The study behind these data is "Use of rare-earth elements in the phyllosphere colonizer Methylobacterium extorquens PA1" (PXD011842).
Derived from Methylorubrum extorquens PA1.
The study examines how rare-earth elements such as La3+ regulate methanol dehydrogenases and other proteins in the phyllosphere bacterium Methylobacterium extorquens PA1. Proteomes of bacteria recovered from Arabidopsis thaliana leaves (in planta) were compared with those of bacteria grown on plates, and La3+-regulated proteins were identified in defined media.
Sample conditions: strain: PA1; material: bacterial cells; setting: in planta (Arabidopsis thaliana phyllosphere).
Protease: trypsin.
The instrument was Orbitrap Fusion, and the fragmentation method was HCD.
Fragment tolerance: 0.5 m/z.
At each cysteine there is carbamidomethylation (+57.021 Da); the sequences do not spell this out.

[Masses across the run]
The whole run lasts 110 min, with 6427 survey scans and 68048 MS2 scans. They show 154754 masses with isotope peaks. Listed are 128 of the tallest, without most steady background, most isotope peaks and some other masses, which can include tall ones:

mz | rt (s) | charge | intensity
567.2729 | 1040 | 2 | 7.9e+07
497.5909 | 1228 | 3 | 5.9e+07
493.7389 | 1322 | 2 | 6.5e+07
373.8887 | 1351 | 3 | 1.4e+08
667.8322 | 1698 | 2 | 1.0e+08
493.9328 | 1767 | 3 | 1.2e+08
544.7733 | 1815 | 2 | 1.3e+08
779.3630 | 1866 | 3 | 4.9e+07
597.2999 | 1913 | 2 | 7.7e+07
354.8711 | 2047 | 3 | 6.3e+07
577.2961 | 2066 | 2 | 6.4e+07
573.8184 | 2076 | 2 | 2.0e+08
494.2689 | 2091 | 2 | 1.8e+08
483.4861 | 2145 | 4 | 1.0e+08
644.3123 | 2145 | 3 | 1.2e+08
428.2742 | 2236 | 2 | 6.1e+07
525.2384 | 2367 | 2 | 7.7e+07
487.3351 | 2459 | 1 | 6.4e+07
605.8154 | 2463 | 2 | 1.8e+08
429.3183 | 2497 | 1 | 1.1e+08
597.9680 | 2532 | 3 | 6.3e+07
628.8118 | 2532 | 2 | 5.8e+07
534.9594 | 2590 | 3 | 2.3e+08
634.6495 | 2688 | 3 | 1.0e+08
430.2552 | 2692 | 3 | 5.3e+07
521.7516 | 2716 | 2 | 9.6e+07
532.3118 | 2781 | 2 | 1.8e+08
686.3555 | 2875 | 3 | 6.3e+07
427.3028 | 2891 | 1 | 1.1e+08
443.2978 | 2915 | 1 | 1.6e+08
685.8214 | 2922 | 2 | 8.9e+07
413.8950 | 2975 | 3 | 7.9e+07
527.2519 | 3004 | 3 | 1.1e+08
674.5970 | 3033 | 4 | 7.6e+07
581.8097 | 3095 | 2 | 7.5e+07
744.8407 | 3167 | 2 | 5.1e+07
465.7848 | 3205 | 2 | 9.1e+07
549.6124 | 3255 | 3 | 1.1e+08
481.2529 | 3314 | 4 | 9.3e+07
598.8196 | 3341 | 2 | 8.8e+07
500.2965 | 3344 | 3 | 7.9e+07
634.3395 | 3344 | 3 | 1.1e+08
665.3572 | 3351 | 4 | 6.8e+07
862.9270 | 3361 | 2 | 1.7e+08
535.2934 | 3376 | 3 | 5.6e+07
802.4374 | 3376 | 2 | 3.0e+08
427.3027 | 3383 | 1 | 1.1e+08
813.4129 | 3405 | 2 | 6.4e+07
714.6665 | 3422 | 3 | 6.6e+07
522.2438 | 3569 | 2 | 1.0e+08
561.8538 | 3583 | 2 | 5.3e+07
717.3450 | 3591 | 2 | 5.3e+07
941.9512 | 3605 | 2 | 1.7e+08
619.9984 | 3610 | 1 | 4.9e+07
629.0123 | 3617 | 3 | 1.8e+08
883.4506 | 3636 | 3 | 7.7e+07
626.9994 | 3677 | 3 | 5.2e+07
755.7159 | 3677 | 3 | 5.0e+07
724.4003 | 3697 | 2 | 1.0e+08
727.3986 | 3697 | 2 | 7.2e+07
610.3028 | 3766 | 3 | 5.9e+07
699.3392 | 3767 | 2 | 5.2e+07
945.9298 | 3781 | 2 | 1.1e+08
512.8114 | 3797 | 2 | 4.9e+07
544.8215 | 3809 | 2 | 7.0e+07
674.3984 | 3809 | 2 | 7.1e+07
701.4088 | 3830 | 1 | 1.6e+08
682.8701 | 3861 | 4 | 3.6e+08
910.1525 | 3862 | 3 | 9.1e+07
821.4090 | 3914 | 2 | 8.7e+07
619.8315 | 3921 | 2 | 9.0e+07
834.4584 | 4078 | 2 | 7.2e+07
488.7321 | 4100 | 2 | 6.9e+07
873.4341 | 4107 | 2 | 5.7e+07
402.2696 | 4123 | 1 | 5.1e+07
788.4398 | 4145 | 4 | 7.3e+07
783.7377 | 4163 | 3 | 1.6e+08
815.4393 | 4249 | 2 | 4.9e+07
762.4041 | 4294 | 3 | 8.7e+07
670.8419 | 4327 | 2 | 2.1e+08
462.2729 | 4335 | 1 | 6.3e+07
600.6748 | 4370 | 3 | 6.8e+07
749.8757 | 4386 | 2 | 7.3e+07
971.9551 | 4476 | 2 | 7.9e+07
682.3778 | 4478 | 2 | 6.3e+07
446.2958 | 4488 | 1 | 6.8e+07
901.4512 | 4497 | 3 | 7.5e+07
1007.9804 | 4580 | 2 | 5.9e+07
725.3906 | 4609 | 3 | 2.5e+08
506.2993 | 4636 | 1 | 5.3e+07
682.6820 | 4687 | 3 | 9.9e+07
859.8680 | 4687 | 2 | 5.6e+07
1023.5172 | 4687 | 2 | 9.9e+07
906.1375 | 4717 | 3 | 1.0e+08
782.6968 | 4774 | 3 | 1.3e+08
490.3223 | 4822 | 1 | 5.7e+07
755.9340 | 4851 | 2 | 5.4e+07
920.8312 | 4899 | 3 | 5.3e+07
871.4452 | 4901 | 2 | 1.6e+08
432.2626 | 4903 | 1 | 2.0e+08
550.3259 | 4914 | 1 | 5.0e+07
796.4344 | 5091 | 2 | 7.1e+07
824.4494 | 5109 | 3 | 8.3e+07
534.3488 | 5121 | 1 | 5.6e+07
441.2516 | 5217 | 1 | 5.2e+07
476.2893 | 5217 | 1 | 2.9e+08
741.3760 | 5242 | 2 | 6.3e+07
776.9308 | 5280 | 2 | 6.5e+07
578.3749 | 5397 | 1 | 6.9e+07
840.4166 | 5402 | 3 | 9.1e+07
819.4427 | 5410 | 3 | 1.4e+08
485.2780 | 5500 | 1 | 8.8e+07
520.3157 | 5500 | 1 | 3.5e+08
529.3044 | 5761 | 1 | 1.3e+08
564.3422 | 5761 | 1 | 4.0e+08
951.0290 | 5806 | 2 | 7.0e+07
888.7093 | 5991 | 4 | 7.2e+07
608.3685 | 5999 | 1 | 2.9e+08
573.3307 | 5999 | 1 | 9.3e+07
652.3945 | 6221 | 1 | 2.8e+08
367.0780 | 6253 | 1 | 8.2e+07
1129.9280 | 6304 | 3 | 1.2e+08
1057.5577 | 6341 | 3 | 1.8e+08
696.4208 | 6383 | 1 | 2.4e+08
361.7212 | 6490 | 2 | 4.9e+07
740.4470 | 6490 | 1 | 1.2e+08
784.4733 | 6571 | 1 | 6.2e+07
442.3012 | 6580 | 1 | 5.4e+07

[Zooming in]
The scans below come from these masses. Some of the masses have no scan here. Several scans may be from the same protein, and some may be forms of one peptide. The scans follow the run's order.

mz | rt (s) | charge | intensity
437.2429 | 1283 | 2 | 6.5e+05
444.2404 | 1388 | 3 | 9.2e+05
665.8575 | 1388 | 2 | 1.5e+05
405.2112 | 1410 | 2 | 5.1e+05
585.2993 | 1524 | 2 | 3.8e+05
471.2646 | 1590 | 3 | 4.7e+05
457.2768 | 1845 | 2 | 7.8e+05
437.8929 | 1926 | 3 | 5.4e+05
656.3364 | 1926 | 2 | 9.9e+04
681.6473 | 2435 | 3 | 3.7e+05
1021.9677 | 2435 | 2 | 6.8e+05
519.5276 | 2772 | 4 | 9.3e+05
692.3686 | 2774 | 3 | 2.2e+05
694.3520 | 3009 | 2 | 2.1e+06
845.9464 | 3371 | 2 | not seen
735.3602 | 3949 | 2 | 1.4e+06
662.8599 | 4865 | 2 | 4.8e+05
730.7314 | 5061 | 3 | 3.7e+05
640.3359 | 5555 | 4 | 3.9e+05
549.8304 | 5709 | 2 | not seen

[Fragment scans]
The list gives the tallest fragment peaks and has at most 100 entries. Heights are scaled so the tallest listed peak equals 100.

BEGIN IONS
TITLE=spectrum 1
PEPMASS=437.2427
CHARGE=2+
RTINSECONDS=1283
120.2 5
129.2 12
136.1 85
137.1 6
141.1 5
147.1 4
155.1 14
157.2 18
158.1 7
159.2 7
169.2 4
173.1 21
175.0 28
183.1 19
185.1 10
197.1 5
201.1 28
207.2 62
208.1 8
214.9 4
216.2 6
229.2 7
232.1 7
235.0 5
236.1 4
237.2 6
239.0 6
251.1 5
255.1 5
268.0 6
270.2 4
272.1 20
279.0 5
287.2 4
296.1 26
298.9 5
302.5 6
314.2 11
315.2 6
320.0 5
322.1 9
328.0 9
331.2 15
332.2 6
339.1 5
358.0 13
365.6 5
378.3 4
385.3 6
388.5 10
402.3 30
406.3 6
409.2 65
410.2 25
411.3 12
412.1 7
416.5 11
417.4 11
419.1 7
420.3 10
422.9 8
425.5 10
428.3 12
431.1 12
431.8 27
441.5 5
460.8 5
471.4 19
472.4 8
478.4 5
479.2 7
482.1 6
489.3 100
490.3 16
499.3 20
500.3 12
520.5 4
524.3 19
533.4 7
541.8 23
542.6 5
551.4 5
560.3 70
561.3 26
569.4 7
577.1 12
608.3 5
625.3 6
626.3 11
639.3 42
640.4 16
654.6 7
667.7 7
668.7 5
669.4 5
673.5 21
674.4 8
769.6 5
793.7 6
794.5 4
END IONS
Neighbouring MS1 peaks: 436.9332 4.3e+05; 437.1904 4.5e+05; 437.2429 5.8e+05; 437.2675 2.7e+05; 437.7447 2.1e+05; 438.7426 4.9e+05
Suggested sequence: EALASAGVR
Confidence in the match: near certain
Labelled peaks: 157.2 = y1-H2O, 173.1 = a2, 175.0 = y1, 183.1 = b2-H2O, 201.1 = b2, 296.1 = b3-H2O, 314.2 = b3, 331.2 = y3, 402.3 = y4, 428.3 = precursor-H2O²⁺, 489.3 = y5, 490.3 = y5+i, 560.3 = y6, 561.3 = y6+i, 673.5 = y7, 674.4 = y7+i

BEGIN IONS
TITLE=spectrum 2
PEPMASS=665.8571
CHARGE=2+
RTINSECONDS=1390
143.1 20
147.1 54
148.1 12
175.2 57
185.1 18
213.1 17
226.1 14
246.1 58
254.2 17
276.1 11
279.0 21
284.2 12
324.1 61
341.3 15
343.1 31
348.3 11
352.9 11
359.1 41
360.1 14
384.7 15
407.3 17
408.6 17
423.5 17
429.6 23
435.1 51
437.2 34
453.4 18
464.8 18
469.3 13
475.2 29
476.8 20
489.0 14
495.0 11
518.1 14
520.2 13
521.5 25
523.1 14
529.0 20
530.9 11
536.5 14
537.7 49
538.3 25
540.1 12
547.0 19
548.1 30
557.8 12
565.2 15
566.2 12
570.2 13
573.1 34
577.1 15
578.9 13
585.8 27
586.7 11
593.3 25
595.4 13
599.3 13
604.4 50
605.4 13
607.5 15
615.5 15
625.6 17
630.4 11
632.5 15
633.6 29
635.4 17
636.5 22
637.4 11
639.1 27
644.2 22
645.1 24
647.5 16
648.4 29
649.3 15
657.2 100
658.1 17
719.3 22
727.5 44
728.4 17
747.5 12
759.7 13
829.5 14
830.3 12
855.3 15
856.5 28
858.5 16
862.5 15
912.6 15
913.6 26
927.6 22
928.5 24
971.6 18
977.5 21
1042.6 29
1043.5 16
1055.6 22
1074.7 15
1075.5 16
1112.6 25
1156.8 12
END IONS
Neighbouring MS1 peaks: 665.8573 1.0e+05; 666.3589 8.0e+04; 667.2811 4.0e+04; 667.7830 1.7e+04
Suggested sequence: ASLAIRDEAQTR
Confidence in the match: near certain
Labelled peaks: 175.2 = y1, 254.2 = b3-H2O, 276.1 = y2, 343.1 = b4, 475.2 = y4, 495.0 = y8²⁺, 595.4 = b6-NH3, 604.4 = y5, 605.4 = y5+i, 657.2 = precursor-H2O²⁺, 719.3 = y6, 727.5 = b7, 728.4 = b7+i, 856.5 = b8, 927.6 = b9, 1055.6 = b10

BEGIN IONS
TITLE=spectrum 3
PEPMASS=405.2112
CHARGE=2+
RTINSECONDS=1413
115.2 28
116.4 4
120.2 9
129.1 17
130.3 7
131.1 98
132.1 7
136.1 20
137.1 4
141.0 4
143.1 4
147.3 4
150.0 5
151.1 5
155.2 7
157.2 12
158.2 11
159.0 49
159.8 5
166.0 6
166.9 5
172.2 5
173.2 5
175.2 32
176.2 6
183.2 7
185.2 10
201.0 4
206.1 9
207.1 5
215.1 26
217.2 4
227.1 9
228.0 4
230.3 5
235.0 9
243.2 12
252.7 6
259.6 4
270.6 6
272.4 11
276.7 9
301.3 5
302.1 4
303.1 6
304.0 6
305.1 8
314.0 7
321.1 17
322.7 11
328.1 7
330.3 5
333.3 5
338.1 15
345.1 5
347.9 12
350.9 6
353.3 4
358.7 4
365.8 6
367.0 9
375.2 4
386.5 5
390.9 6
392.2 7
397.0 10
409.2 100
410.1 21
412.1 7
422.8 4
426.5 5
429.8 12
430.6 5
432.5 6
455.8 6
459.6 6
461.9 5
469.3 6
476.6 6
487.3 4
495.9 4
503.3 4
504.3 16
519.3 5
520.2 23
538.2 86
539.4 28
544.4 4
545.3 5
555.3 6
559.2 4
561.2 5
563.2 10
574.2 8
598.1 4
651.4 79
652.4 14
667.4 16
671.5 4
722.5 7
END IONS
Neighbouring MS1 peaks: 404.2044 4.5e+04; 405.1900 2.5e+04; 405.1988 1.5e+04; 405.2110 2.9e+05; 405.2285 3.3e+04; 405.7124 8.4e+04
Suggested sequence: SALEAYR
Confidence in the match: near certain
Labelled peaks: 131.1 = a2, 136.1 = imm Y, 141.0 = b2-H2O, 157.2 = y1-H2O, 159.0 = b2, 175.2 = y1, 321.1 = y2-NH3, 338.1 = y2, 409.2 = y3, 410.1 = y3+i, 520.2 = y4-H2O, 538.2 = y4, 539.4 = y4+i, 651.4 = y5, 652.4 = y5+i

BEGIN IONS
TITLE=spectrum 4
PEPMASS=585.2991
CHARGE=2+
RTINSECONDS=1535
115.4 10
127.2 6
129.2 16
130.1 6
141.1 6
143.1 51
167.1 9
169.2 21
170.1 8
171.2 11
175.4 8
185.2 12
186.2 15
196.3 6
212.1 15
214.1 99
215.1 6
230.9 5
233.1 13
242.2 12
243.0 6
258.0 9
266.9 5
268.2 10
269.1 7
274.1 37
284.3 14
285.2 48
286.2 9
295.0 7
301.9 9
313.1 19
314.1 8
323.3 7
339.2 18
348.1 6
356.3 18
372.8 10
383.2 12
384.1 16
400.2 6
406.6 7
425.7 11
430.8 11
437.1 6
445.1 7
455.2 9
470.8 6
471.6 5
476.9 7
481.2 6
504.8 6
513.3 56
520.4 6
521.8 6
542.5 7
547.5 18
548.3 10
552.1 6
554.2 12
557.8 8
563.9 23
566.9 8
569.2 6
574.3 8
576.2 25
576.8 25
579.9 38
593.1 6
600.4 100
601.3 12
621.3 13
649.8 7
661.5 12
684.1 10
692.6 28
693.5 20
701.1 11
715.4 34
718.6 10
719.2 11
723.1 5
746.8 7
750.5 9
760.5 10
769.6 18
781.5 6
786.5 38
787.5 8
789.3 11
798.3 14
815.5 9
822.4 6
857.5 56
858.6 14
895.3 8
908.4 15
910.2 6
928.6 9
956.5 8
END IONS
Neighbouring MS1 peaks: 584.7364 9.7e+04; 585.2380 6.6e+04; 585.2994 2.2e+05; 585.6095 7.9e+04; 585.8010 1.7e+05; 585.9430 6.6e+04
Suggested sequence: AAAVAADPNDVR
Confidence in the match: near certain
Labelled peaks: 143.1 = b2, 186.2 = a3, 196.3 = b3-H2O, 214.1 = b3, 274.1 = y2, 285.2 = a4, 313.1 = b4, 356.3 = a5, 384.1 = b5, 437.1 = b6-H2O, 455.2 = b6, 600.4 = y5, 601.3 = y5+i, 715.4 = y6, 781.5 = b9, 786.5 = y7, 787.5 = y7+i, 857.5 = y8, 858.6 = y8+i, 956.5 = y9

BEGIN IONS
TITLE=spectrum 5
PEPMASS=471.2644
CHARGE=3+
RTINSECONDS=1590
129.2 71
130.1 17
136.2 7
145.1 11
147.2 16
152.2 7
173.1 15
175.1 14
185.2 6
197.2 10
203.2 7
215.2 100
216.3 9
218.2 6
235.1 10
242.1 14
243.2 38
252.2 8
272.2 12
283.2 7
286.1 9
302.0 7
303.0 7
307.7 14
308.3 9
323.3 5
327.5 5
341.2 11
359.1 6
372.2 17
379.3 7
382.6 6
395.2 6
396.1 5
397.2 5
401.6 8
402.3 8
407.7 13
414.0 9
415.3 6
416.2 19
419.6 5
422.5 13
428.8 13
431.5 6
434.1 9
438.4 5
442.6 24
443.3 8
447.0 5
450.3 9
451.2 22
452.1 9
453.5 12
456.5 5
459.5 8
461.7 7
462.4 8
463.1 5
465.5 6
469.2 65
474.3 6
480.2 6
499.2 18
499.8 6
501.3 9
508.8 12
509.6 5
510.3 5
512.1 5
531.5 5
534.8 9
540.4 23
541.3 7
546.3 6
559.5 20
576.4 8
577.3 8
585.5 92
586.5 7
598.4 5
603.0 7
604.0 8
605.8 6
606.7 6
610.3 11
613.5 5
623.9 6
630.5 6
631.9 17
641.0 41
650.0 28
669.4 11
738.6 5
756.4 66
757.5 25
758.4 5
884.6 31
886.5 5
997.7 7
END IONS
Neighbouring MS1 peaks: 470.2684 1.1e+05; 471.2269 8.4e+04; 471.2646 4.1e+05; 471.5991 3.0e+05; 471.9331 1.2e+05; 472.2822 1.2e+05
Suggested sequence: LETALKSEAPPGAK
Confidence in the match: near certain
Labelled peaks: 129.2 = y1-H2O, 147.2 = y1, 215.2 = a2, 218.2 = y2, 243.2 = b2, 372.2 = y4, 415.3 = b4, 442.6 = y9²⁺, 451.2 = y5-H2O, 452.1 = y5-H2O+i, 469.2 = y5, 499.2 = y10²⁺, 534.8 = y11²⁺, 540.4 = y6, 541.3 = y6+i, 585.5 = y12²⁺, 641.0 = y13-H2O²⁺, 650.0 = y13²⁺, 669.4 = y7, 756.4 = y8, 757.5 = y8+i, 884.6 = y9, 997.7 = y10

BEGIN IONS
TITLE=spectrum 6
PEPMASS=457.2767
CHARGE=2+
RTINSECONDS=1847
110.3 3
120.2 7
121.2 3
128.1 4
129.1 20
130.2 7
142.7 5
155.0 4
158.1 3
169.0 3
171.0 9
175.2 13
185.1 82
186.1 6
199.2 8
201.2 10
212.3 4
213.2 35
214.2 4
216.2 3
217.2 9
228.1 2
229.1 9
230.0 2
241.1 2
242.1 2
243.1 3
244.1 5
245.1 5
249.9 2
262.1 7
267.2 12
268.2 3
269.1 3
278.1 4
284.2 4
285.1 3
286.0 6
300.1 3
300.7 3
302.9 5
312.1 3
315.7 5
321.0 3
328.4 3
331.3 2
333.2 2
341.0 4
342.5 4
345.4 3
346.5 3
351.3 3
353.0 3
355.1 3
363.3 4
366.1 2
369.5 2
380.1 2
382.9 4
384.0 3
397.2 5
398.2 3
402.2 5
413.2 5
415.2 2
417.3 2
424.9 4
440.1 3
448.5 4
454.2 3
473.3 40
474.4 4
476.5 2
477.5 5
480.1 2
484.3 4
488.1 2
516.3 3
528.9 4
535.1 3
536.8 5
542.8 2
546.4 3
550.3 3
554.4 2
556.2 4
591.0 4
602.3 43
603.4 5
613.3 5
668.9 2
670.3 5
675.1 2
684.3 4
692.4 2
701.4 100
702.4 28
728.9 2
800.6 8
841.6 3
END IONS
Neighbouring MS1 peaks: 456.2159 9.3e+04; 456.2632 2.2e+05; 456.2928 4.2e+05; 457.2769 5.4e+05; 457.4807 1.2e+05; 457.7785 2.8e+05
Suggested sequence: IVVEAVQR
Confidence in the match: near certain
Labelled peaks: 158.1 = y1-NH3, 175.2 = y1, 185.1 = a2, 213.2 = b2, 284.2 = a3, 402.2 = y3, 473.3 = y4, 474.4 = y4+i, 602.3 = y5, 603.4 = y5+i, 701.4 = y6, 702.4 = y6+i, 800.6 = y7

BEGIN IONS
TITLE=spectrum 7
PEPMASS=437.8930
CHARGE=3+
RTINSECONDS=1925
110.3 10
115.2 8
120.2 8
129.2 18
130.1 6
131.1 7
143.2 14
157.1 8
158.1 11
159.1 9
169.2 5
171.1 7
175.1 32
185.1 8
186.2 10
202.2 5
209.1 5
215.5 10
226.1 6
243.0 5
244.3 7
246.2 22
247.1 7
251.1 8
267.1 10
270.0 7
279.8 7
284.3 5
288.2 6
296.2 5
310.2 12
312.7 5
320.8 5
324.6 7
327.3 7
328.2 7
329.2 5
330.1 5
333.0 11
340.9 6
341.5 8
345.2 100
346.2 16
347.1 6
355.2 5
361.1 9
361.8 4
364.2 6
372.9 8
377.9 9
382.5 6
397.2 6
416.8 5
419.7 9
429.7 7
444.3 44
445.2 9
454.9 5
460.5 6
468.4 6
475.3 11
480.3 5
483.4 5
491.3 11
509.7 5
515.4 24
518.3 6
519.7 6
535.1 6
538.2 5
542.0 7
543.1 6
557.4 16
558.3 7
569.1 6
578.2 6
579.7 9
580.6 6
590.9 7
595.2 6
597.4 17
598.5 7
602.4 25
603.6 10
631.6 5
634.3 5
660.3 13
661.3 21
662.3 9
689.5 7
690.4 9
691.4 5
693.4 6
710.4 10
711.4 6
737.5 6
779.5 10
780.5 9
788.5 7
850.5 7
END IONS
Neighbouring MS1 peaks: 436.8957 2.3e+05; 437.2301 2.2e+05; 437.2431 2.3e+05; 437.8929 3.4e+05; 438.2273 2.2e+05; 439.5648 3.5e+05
Suggested sequence: SNEHELSAVGLR
Confidence in the match: near certain
Labelled peaks: 110.3 = imm H, 158.1 = y1-NH3, 175.1 = y1, 185.1 = b2-NH3, 202.2 = b2, 288.2 = y2, 345.2 = y3, 444.3 = y4, 445.2 = y4+i, 468.4 = b4, 475.3 = b9-H2O²⁺, 491.3 = y9²⁺, 515.4 = y5, 597.4 = b5, 598.5 = b5+i, 602.4 = y6, 603.6 = y6+i, 710.4 = b6

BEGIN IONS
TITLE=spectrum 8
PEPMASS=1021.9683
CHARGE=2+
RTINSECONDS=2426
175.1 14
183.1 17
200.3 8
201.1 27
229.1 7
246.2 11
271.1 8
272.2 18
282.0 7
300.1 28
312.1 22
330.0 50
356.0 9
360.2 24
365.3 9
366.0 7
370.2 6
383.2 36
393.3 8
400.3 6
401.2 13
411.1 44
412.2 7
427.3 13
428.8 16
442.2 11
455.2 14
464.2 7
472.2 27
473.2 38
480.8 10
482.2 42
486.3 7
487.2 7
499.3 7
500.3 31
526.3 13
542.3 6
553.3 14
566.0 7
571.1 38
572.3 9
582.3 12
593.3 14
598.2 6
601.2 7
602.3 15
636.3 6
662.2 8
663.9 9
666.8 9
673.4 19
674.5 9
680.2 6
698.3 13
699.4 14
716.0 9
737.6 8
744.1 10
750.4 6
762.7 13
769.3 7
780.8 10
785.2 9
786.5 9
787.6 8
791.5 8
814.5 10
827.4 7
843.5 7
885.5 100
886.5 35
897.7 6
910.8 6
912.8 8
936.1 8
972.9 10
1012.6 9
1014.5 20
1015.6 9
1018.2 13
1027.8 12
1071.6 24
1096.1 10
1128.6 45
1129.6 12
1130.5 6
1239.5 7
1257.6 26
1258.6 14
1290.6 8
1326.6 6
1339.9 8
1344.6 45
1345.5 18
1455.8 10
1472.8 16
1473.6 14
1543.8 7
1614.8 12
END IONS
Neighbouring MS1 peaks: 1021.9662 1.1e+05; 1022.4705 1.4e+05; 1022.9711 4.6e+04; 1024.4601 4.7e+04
Suggested sequence: EAEVAAQSEGGEPDAELNAR
Confidence in the match: near certain
Labelled peaks: 175.1 = y1, 183.1 = b2-H2O, 201.1 = b2, 229.1 = y2-NH3, 246.2 = y2, 312.1 = b3-H2O, 330.0 = b3, 360.2 = y3, 401.2 = a4, 411.1 = b4-H2O, 455.2 = y4-H2O, 472.2 = a5, 473.2 = y4, 482.2 = b5-H2O, 500.3 = b5, 553.3 = b6-H2O, 571.1 = b6, 572.3 = b6+i, 602.3 = y5, 673.4 = y6, 674.5 = y6+i, 699.4 = b7, 769.3 = b8-NH3, 786.5 = b8, 885.5 = y8, 886.5 = y8+i, 1014.5 = y9, 1015.6 = y9+i, 1071.6 = y10, 1128.6 = y11, 1129.6 = y11+i, 1239.5 = y12-H2O, 1257.6 = y12, 1258.6 = y12+i, 1326.6 = y13-H2O, 1344.6 = y13, 1345.5 = y13+i, 1472.8 = y14, 1473.6 = y14+i, 1543.8 = y15, 1614.8 = y16

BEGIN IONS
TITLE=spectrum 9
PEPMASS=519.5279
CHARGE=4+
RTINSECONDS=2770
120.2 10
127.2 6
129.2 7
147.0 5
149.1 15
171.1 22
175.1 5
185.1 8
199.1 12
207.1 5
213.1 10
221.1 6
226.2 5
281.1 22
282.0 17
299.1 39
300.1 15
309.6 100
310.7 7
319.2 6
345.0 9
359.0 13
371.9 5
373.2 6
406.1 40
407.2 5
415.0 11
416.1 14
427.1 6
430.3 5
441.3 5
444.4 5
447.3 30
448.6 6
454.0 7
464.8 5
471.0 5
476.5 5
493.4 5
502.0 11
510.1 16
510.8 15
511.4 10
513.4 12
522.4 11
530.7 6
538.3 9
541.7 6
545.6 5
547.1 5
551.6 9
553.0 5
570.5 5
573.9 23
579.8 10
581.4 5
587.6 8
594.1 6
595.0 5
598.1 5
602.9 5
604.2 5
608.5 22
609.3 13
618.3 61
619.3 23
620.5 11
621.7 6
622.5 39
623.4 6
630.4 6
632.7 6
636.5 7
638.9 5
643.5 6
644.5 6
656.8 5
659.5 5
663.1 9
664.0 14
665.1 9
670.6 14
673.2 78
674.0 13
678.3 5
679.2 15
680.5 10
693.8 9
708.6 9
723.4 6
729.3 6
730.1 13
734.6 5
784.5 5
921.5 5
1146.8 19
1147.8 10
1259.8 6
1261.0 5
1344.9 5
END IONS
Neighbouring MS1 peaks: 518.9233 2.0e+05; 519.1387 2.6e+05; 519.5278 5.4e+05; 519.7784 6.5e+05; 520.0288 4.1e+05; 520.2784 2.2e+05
Suggested sequence: TPPKPRPPMTLAGLPDACR
Confidence in the match: near certain
Labelled peaks: 171.1 = a2, 175.1 = y1, 199.1 = b2, 213.1 = b4²⁺, 309.6 = y5²⁺, 406.1 = y3, 502.0 = b9²⁺, 602.9 = y11²⁺, 618.3 = y5, 619.3 = y5+i, 644.5 = b12²⁺, 664.0 = b13-H2O²⁺, 673.2 = b13²⁺, 1344.9 = b13

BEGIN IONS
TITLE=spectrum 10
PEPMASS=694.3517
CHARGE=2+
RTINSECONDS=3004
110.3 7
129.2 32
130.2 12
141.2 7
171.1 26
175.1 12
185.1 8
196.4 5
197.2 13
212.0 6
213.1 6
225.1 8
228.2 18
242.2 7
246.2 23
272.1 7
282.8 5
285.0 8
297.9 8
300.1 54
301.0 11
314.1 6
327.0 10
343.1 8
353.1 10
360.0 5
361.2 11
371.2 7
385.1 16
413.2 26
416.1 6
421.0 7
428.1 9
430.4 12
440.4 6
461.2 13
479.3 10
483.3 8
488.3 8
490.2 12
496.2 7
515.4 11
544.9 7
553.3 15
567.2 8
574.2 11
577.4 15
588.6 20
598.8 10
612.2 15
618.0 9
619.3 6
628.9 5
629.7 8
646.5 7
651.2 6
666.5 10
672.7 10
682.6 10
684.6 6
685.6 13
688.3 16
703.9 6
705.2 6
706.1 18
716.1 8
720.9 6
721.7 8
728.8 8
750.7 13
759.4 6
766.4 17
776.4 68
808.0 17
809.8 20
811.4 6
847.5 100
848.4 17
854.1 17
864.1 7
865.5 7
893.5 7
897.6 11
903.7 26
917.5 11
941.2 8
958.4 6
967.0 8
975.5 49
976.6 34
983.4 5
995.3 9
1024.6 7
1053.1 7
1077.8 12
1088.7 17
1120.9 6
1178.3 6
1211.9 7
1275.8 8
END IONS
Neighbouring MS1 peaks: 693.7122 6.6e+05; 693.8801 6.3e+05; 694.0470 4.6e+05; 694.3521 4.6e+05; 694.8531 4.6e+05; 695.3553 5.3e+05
Suggested sequence: LGEIQAAQSEWR
Confidence in the match: near certain
Labelled peaks: 171.1 = b2, 175.1 = y1, 272.1 = a3, 300.1 = b3, 361.2 = y2, 413.2 = b4, 488.3 = y8²⁺, 490.2 = y3, 544.9 = y9²⁺, 577.4 = y4, 612.2 = b6, 685.6 = precursor-H2O²⁺, 688.3 = y5-NH3, 759.4 = y6-NH3, 776.4 = y6, 811.4 = b8, 847.5 = y7, 848.4 = y7+i, 958.4 = y8-NH3, 975.5 = y8, 976.6 = y8+i

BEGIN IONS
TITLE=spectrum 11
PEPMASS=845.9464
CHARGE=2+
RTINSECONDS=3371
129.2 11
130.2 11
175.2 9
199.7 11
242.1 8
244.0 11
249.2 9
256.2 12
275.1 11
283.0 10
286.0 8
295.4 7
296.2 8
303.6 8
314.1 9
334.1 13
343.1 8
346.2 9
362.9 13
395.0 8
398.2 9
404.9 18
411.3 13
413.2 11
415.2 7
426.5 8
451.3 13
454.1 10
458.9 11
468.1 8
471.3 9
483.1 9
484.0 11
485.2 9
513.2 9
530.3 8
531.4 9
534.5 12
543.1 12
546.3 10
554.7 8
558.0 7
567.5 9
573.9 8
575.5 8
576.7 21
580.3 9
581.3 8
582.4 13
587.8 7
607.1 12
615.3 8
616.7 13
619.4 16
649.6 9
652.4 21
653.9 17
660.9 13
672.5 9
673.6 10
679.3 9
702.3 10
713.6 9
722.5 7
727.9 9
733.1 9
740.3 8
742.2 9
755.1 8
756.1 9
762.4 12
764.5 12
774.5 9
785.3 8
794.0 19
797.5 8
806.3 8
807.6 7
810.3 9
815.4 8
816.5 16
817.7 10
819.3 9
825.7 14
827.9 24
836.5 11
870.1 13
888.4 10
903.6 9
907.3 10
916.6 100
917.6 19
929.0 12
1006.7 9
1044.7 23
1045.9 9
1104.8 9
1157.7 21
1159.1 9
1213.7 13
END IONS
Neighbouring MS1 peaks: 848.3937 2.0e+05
Suggested sequence: YGIAELKPGEEVMVR
Confidence in the match: near certain
Labelled peaks: 175.2 = y1, 256.2 = y2-H2O, 334.1 = b3, 458.9 = y8²⁺, 615.3 = y5-H2O, 762.4 = y6, 764.5 = y14²⁺, 819.3 = y7, 916.6 = y8, 917.6 = y8+i, 1044.7 = y9, 1045.9 = y9+i, 1157.7 = y10

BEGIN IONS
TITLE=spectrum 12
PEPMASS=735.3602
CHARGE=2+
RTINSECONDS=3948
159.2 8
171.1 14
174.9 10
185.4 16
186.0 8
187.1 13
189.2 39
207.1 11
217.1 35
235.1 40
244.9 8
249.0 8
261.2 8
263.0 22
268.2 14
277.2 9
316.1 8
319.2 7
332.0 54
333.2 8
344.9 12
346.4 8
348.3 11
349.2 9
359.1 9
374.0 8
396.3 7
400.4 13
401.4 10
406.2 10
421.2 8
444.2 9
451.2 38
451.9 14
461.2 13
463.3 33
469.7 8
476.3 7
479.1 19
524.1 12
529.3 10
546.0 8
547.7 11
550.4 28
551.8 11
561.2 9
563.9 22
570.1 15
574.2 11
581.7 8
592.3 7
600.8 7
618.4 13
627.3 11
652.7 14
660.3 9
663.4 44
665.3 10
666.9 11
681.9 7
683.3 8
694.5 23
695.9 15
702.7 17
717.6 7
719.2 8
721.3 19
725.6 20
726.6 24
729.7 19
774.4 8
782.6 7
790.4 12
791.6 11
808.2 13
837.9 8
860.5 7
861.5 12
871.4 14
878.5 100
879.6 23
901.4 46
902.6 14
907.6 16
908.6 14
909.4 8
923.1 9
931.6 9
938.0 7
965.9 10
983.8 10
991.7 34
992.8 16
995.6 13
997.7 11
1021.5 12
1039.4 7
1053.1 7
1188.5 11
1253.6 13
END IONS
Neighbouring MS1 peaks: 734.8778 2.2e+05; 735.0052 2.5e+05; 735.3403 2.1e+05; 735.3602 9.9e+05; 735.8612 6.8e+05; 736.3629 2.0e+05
Suggested sequence: SEDFLSQLSGSTAK
Confidence in the match: near certain
Labelled peaks: 189.2 = a2, 217.1 = b2, 319.2 = y3, 332.0 = b3 or y7²⁺, 396.3 = y8²⁺, 406.2 = y4, 451.2 = a4, 461.2 = b4-H2O, 463.3 = y5, 479.1 = b4, 550.4 = y6, 570.1 = y11²⁺, 574.2 = b5-H2O, 592.3 = b5, 663.4 = y7, 726.6 = precursor-H2O²⁺, 790.4 = b7-NH3, 860.5 = y9-H2O, 861.5 = y9-NH3, 878.5 = y9, 879.6 = y9+i, 991.7 = y10, 992.8 = y10+i, 1253.6 = y12

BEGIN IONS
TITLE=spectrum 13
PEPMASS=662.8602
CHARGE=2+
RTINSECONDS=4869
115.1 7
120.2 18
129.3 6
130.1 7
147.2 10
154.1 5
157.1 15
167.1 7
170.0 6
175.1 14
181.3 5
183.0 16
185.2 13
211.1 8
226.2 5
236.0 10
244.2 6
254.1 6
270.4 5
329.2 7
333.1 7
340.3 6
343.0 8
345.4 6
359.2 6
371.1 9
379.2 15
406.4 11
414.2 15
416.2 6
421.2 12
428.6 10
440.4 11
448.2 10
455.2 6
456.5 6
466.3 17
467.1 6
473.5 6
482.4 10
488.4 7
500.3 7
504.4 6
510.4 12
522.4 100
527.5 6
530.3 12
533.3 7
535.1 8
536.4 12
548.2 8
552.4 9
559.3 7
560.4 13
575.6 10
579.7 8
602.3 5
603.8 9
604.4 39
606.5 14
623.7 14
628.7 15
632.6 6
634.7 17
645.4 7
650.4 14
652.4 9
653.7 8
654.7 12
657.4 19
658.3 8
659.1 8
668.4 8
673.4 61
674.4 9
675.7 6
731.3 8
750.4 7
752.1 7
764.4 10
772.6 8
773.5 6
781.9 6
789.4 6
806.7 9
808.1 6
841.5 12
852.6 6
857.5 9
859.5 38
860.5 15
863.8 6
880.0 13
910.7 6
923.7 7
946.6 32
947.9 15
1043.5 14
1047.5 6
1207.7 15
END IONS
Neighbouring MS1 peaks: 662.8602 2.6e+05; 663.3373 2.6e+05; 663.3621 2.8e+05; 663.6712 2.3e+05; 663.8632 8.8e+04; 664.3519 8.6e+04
Suggested sequence: (pyro)-QGLPSSVGENLLK
Confidence in the match: very likely
Labelled peaks: 130.1 = y1-NH3, 147.2 = y1, 254.1 = a3, 379.2 = b4, 448.2 = b5-H2O, 466.3 = b5, 467.1 = b5+i, 522.4 = y10²⁺, 652.4 = b7, 673.4 = y6, 674.4 = y6+i, 841.5 = y8-H2O, 859.5 = y8, 860.5 = y8+i, 946.6 = y9, 1043.5 = y10, 1047.5 = b11-H2O

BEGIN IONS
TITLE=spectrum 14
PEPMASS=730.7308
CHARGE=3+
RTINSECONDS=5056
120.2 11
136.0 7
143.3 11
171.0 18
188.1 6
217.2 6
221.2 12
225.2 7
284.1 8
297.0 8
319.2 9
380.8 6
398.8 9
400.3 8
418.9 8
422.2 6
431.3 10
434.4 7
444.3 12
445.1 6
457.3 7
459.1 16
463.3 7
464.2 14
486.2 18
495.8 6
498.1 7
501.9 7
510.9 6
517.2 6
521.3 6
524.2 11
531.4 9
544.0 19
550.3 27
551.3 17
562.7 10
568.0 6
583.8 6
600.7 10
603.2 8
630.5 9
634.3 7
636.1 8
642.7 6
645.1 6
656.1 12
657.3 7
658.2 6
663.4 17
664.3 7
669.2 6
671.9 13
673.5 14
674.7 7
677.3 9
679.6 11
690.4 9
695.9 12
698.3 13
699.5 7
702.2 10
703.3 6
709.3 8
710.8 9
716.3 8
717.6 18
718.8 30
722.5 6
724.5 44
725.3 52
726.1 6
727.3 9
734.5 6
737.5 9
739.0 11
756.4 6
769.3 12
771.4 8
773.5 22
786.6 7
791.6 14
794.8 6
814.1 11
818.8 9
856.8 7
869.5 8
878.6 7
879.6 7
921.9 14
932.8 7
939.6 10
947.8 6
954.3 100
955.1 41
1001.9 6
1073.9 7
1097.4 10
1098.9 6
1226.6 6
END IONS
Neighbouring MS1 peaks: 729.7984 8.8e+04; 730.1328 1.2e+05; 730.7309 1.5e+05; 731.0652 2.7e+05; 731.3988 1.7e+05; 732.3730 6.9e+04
Against scan 12, this peptide measures about 720.46 Da heavier. Shared peaks include scan 12's y3, y5, y6, y7 and y9.
Suggested sequence: GLLPALRSEDFLSQLSGSTAK
Confidence in the match: near certain
Labelled peaks: 120.2 = imm F, 171.0 = b2, 284.1 = b3, 319.2 = y3, 463.3 = y5, 550.3 = y6, 600.7 = b11²⁺, 663.4 = y7, 664.3 = y7+i, 773.5 = y8-H2O, 791.6 = y8 or b8-NH3, 878.6 = y9, 954.3 = y18²⁺

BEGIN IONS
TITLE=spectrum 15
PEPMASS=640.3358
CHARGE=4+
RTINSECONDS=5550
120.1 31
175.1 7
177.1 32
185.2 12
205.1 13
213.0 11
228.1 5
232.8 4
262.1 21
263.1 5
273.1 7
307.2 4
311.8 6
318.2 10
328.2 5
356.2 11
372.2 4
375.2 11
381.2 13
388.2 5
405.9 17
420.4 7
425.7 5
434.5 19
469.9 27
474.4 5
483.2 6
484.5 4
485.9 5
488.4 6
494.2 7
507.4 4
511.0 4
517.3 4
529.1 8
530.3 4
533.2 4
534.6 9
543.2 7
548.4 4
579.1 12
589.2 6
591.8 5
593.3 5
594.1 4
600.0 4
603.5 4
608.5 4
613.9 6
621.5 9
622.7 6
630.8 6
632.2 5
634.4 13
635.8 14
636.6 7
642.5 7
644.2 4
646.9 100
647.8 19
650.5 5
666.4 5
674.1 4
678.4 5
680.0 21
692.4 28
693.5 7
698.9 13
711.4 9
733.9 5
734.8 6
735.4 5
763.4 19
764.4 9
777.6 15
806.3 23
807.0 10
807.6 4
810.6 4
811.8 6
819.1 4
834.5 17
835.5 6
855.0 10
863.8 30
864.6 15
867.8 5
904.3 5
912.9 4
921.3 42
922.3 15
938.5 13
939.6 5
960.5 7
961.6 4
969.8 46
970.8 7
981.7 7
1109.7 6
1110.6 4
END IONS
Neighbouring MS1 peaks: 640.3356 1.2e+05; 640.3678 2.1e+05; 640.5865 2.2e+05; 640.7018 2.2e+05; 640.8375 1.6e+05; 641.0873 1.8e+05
Suggested sequence: GFGFIVPDDGSADVLLHITCLRR
Confidence in the match: near certain
Labelled peaks: 120.1 = imm F, 175.1 = y1, 177.1 = a2, 205.1 = b2, 262.1 = b3, 381.2 = a4, 621.5 = b6, 635.8 = precursor-H2O⁴⁺, 646.9 = y17³⁺, 680.0 = y18³⁺, 698.9 = y11²⁺, 733.9 = y12²⁺, 777.6 = y13²⁺, 806.3 = y14²⁺, 834.5 = y22³⁺, 863.8 = y15²⁺, 921.3 = y16²⁺, 938.5 = y7-NH3, 939.6 = y7-NH3+i, 969.8 = y17²⁺

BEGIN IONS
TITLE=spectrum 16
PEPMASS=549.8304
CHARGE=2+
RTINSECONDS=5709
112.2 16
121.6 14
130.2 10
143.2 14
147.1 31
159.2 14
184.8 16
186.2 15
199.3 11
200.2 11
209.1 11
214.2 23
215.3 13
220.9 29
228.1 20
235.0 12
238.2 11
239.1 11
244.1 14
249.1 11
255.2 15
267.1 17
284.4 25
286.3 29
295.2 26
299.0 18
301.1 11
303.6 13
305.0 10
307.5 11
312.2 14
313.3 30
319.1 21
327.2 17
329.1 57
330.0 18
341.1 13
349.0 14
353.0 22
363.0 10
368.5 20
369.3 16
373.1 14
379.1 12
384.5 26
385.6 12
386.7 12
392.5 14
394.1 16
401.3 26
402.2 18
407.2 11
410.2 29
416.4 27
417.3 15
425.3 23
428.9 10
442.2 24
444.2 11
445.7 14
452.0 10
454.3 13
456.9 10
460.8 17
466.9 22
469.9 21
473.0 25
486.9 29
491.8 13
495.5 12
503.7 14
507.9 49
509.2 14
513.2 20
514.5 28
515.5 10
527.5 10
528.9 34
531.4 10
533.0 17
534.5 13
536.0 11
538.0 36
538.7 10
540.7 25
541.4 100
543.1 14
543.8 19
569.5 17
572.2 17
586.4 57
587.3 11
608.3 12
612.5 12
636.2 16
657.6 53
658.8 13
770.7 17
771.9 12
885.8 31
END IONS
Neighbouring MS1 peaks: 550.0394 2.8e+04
Suggested sequence: no confident match

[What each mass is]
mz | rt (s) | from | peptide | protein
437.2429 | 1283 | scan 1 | EALASAGVR | Alpha-2-macroglobulin family protein (A0AAX3WL24)
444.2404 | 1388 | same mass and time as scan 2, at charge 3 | ASLAIRDEAQTR | Alpha-2-macroglobulin family protein (A0AAX3WL24)
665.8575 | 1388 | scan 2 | ASLAIRDEAQTR | Alpha-2-macroglobulin family protein (A0AAX3WL24)
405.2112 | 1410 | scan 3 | SALEAYR | Alpha-2-macroglobulin family protein (A0AAX3WL24)
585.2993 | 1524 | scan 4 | AAAVAADPNDVR | Alpha-2-macroglobulin family protein (A0AAX3WL24)
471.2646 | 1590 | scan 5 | LETALKSEAPPGAK | Alpha-2-macroglobulin family protein (A0AAX3WL24)
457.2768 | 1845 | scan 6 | IVVEAVQR | Cold-shock protein (A0A1S1NZY6)
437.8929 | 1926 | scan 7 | SNEHELSAVGLR | Cold-shock protein (A0A1S1NZY6)
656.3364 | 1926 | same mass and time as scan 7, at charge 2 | SNEHELSAVGLR | Cold-shock protein (A0A1S1NZY6)
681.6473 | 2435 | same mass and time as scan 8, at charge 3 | EAEVAAQSEGGEPDAELNAR | Alpha-2-macroglobulin family protein (A0AAX3WL24)
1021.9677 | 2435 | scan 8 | EAEVAAQSEGGEPDAELNAR | Alpha-2-macroglobulin family protein (A0AAX3WL24)
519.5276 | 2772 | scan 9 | TPPKPRPPMTLAGLPDACR | mepA
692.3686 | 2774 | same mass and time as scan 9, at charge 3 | TPPKPRPPMTLAGLPDACR | mepA
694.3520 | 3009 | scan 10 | LGEIQAAQSEWR | Alpha-2-macroglobulin family protein (A0AAX3WL24)
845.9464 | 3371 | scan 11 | YGIAELKPGEEVMVR | Cold-shock protein (A0A1S1NZY6)
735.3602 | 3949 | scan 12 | SEDFLSQLSGSTAK | a variant or close relative of Alpha-2-macroglobulin family protein (A0AAX3WL24)
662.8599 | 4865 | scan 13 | (pyro)-QGLPSSVGENLLK | Alpha-2-macroglobulin family protein (A0AAX3WL24)
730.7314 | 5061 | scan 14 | GLLPALRSEDFLSQLSGSTAK | a variant or close relative of Alpha-2-macroglobulin family protein (A0AAX3WL24)
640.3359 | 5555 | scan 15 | GFGFIVPDDGSADVLLHITCLRR | Cold-shock protein (A0A1S1NZY6)
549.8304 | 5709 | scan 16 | unlabelled | -

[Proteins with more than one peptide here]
- Scans 1, 2, 3, 4, 5, 8, 10, 12, 13 and 14: 10 peptides of Alpha-2-macroglobulin family protein (KEC54_08140, A0AAX3WL24, Methylorubrum extorquens) or of its close relatives.
- Scans 6, 7, 11 and 15: 4 peptides of Cold-shock protein (BK022_25445, A0A1S1NZY6, Methylorubrum extorquens). These scans cover residues 2-13, 49-71, 83-90 and 164-178 of its 202 residues.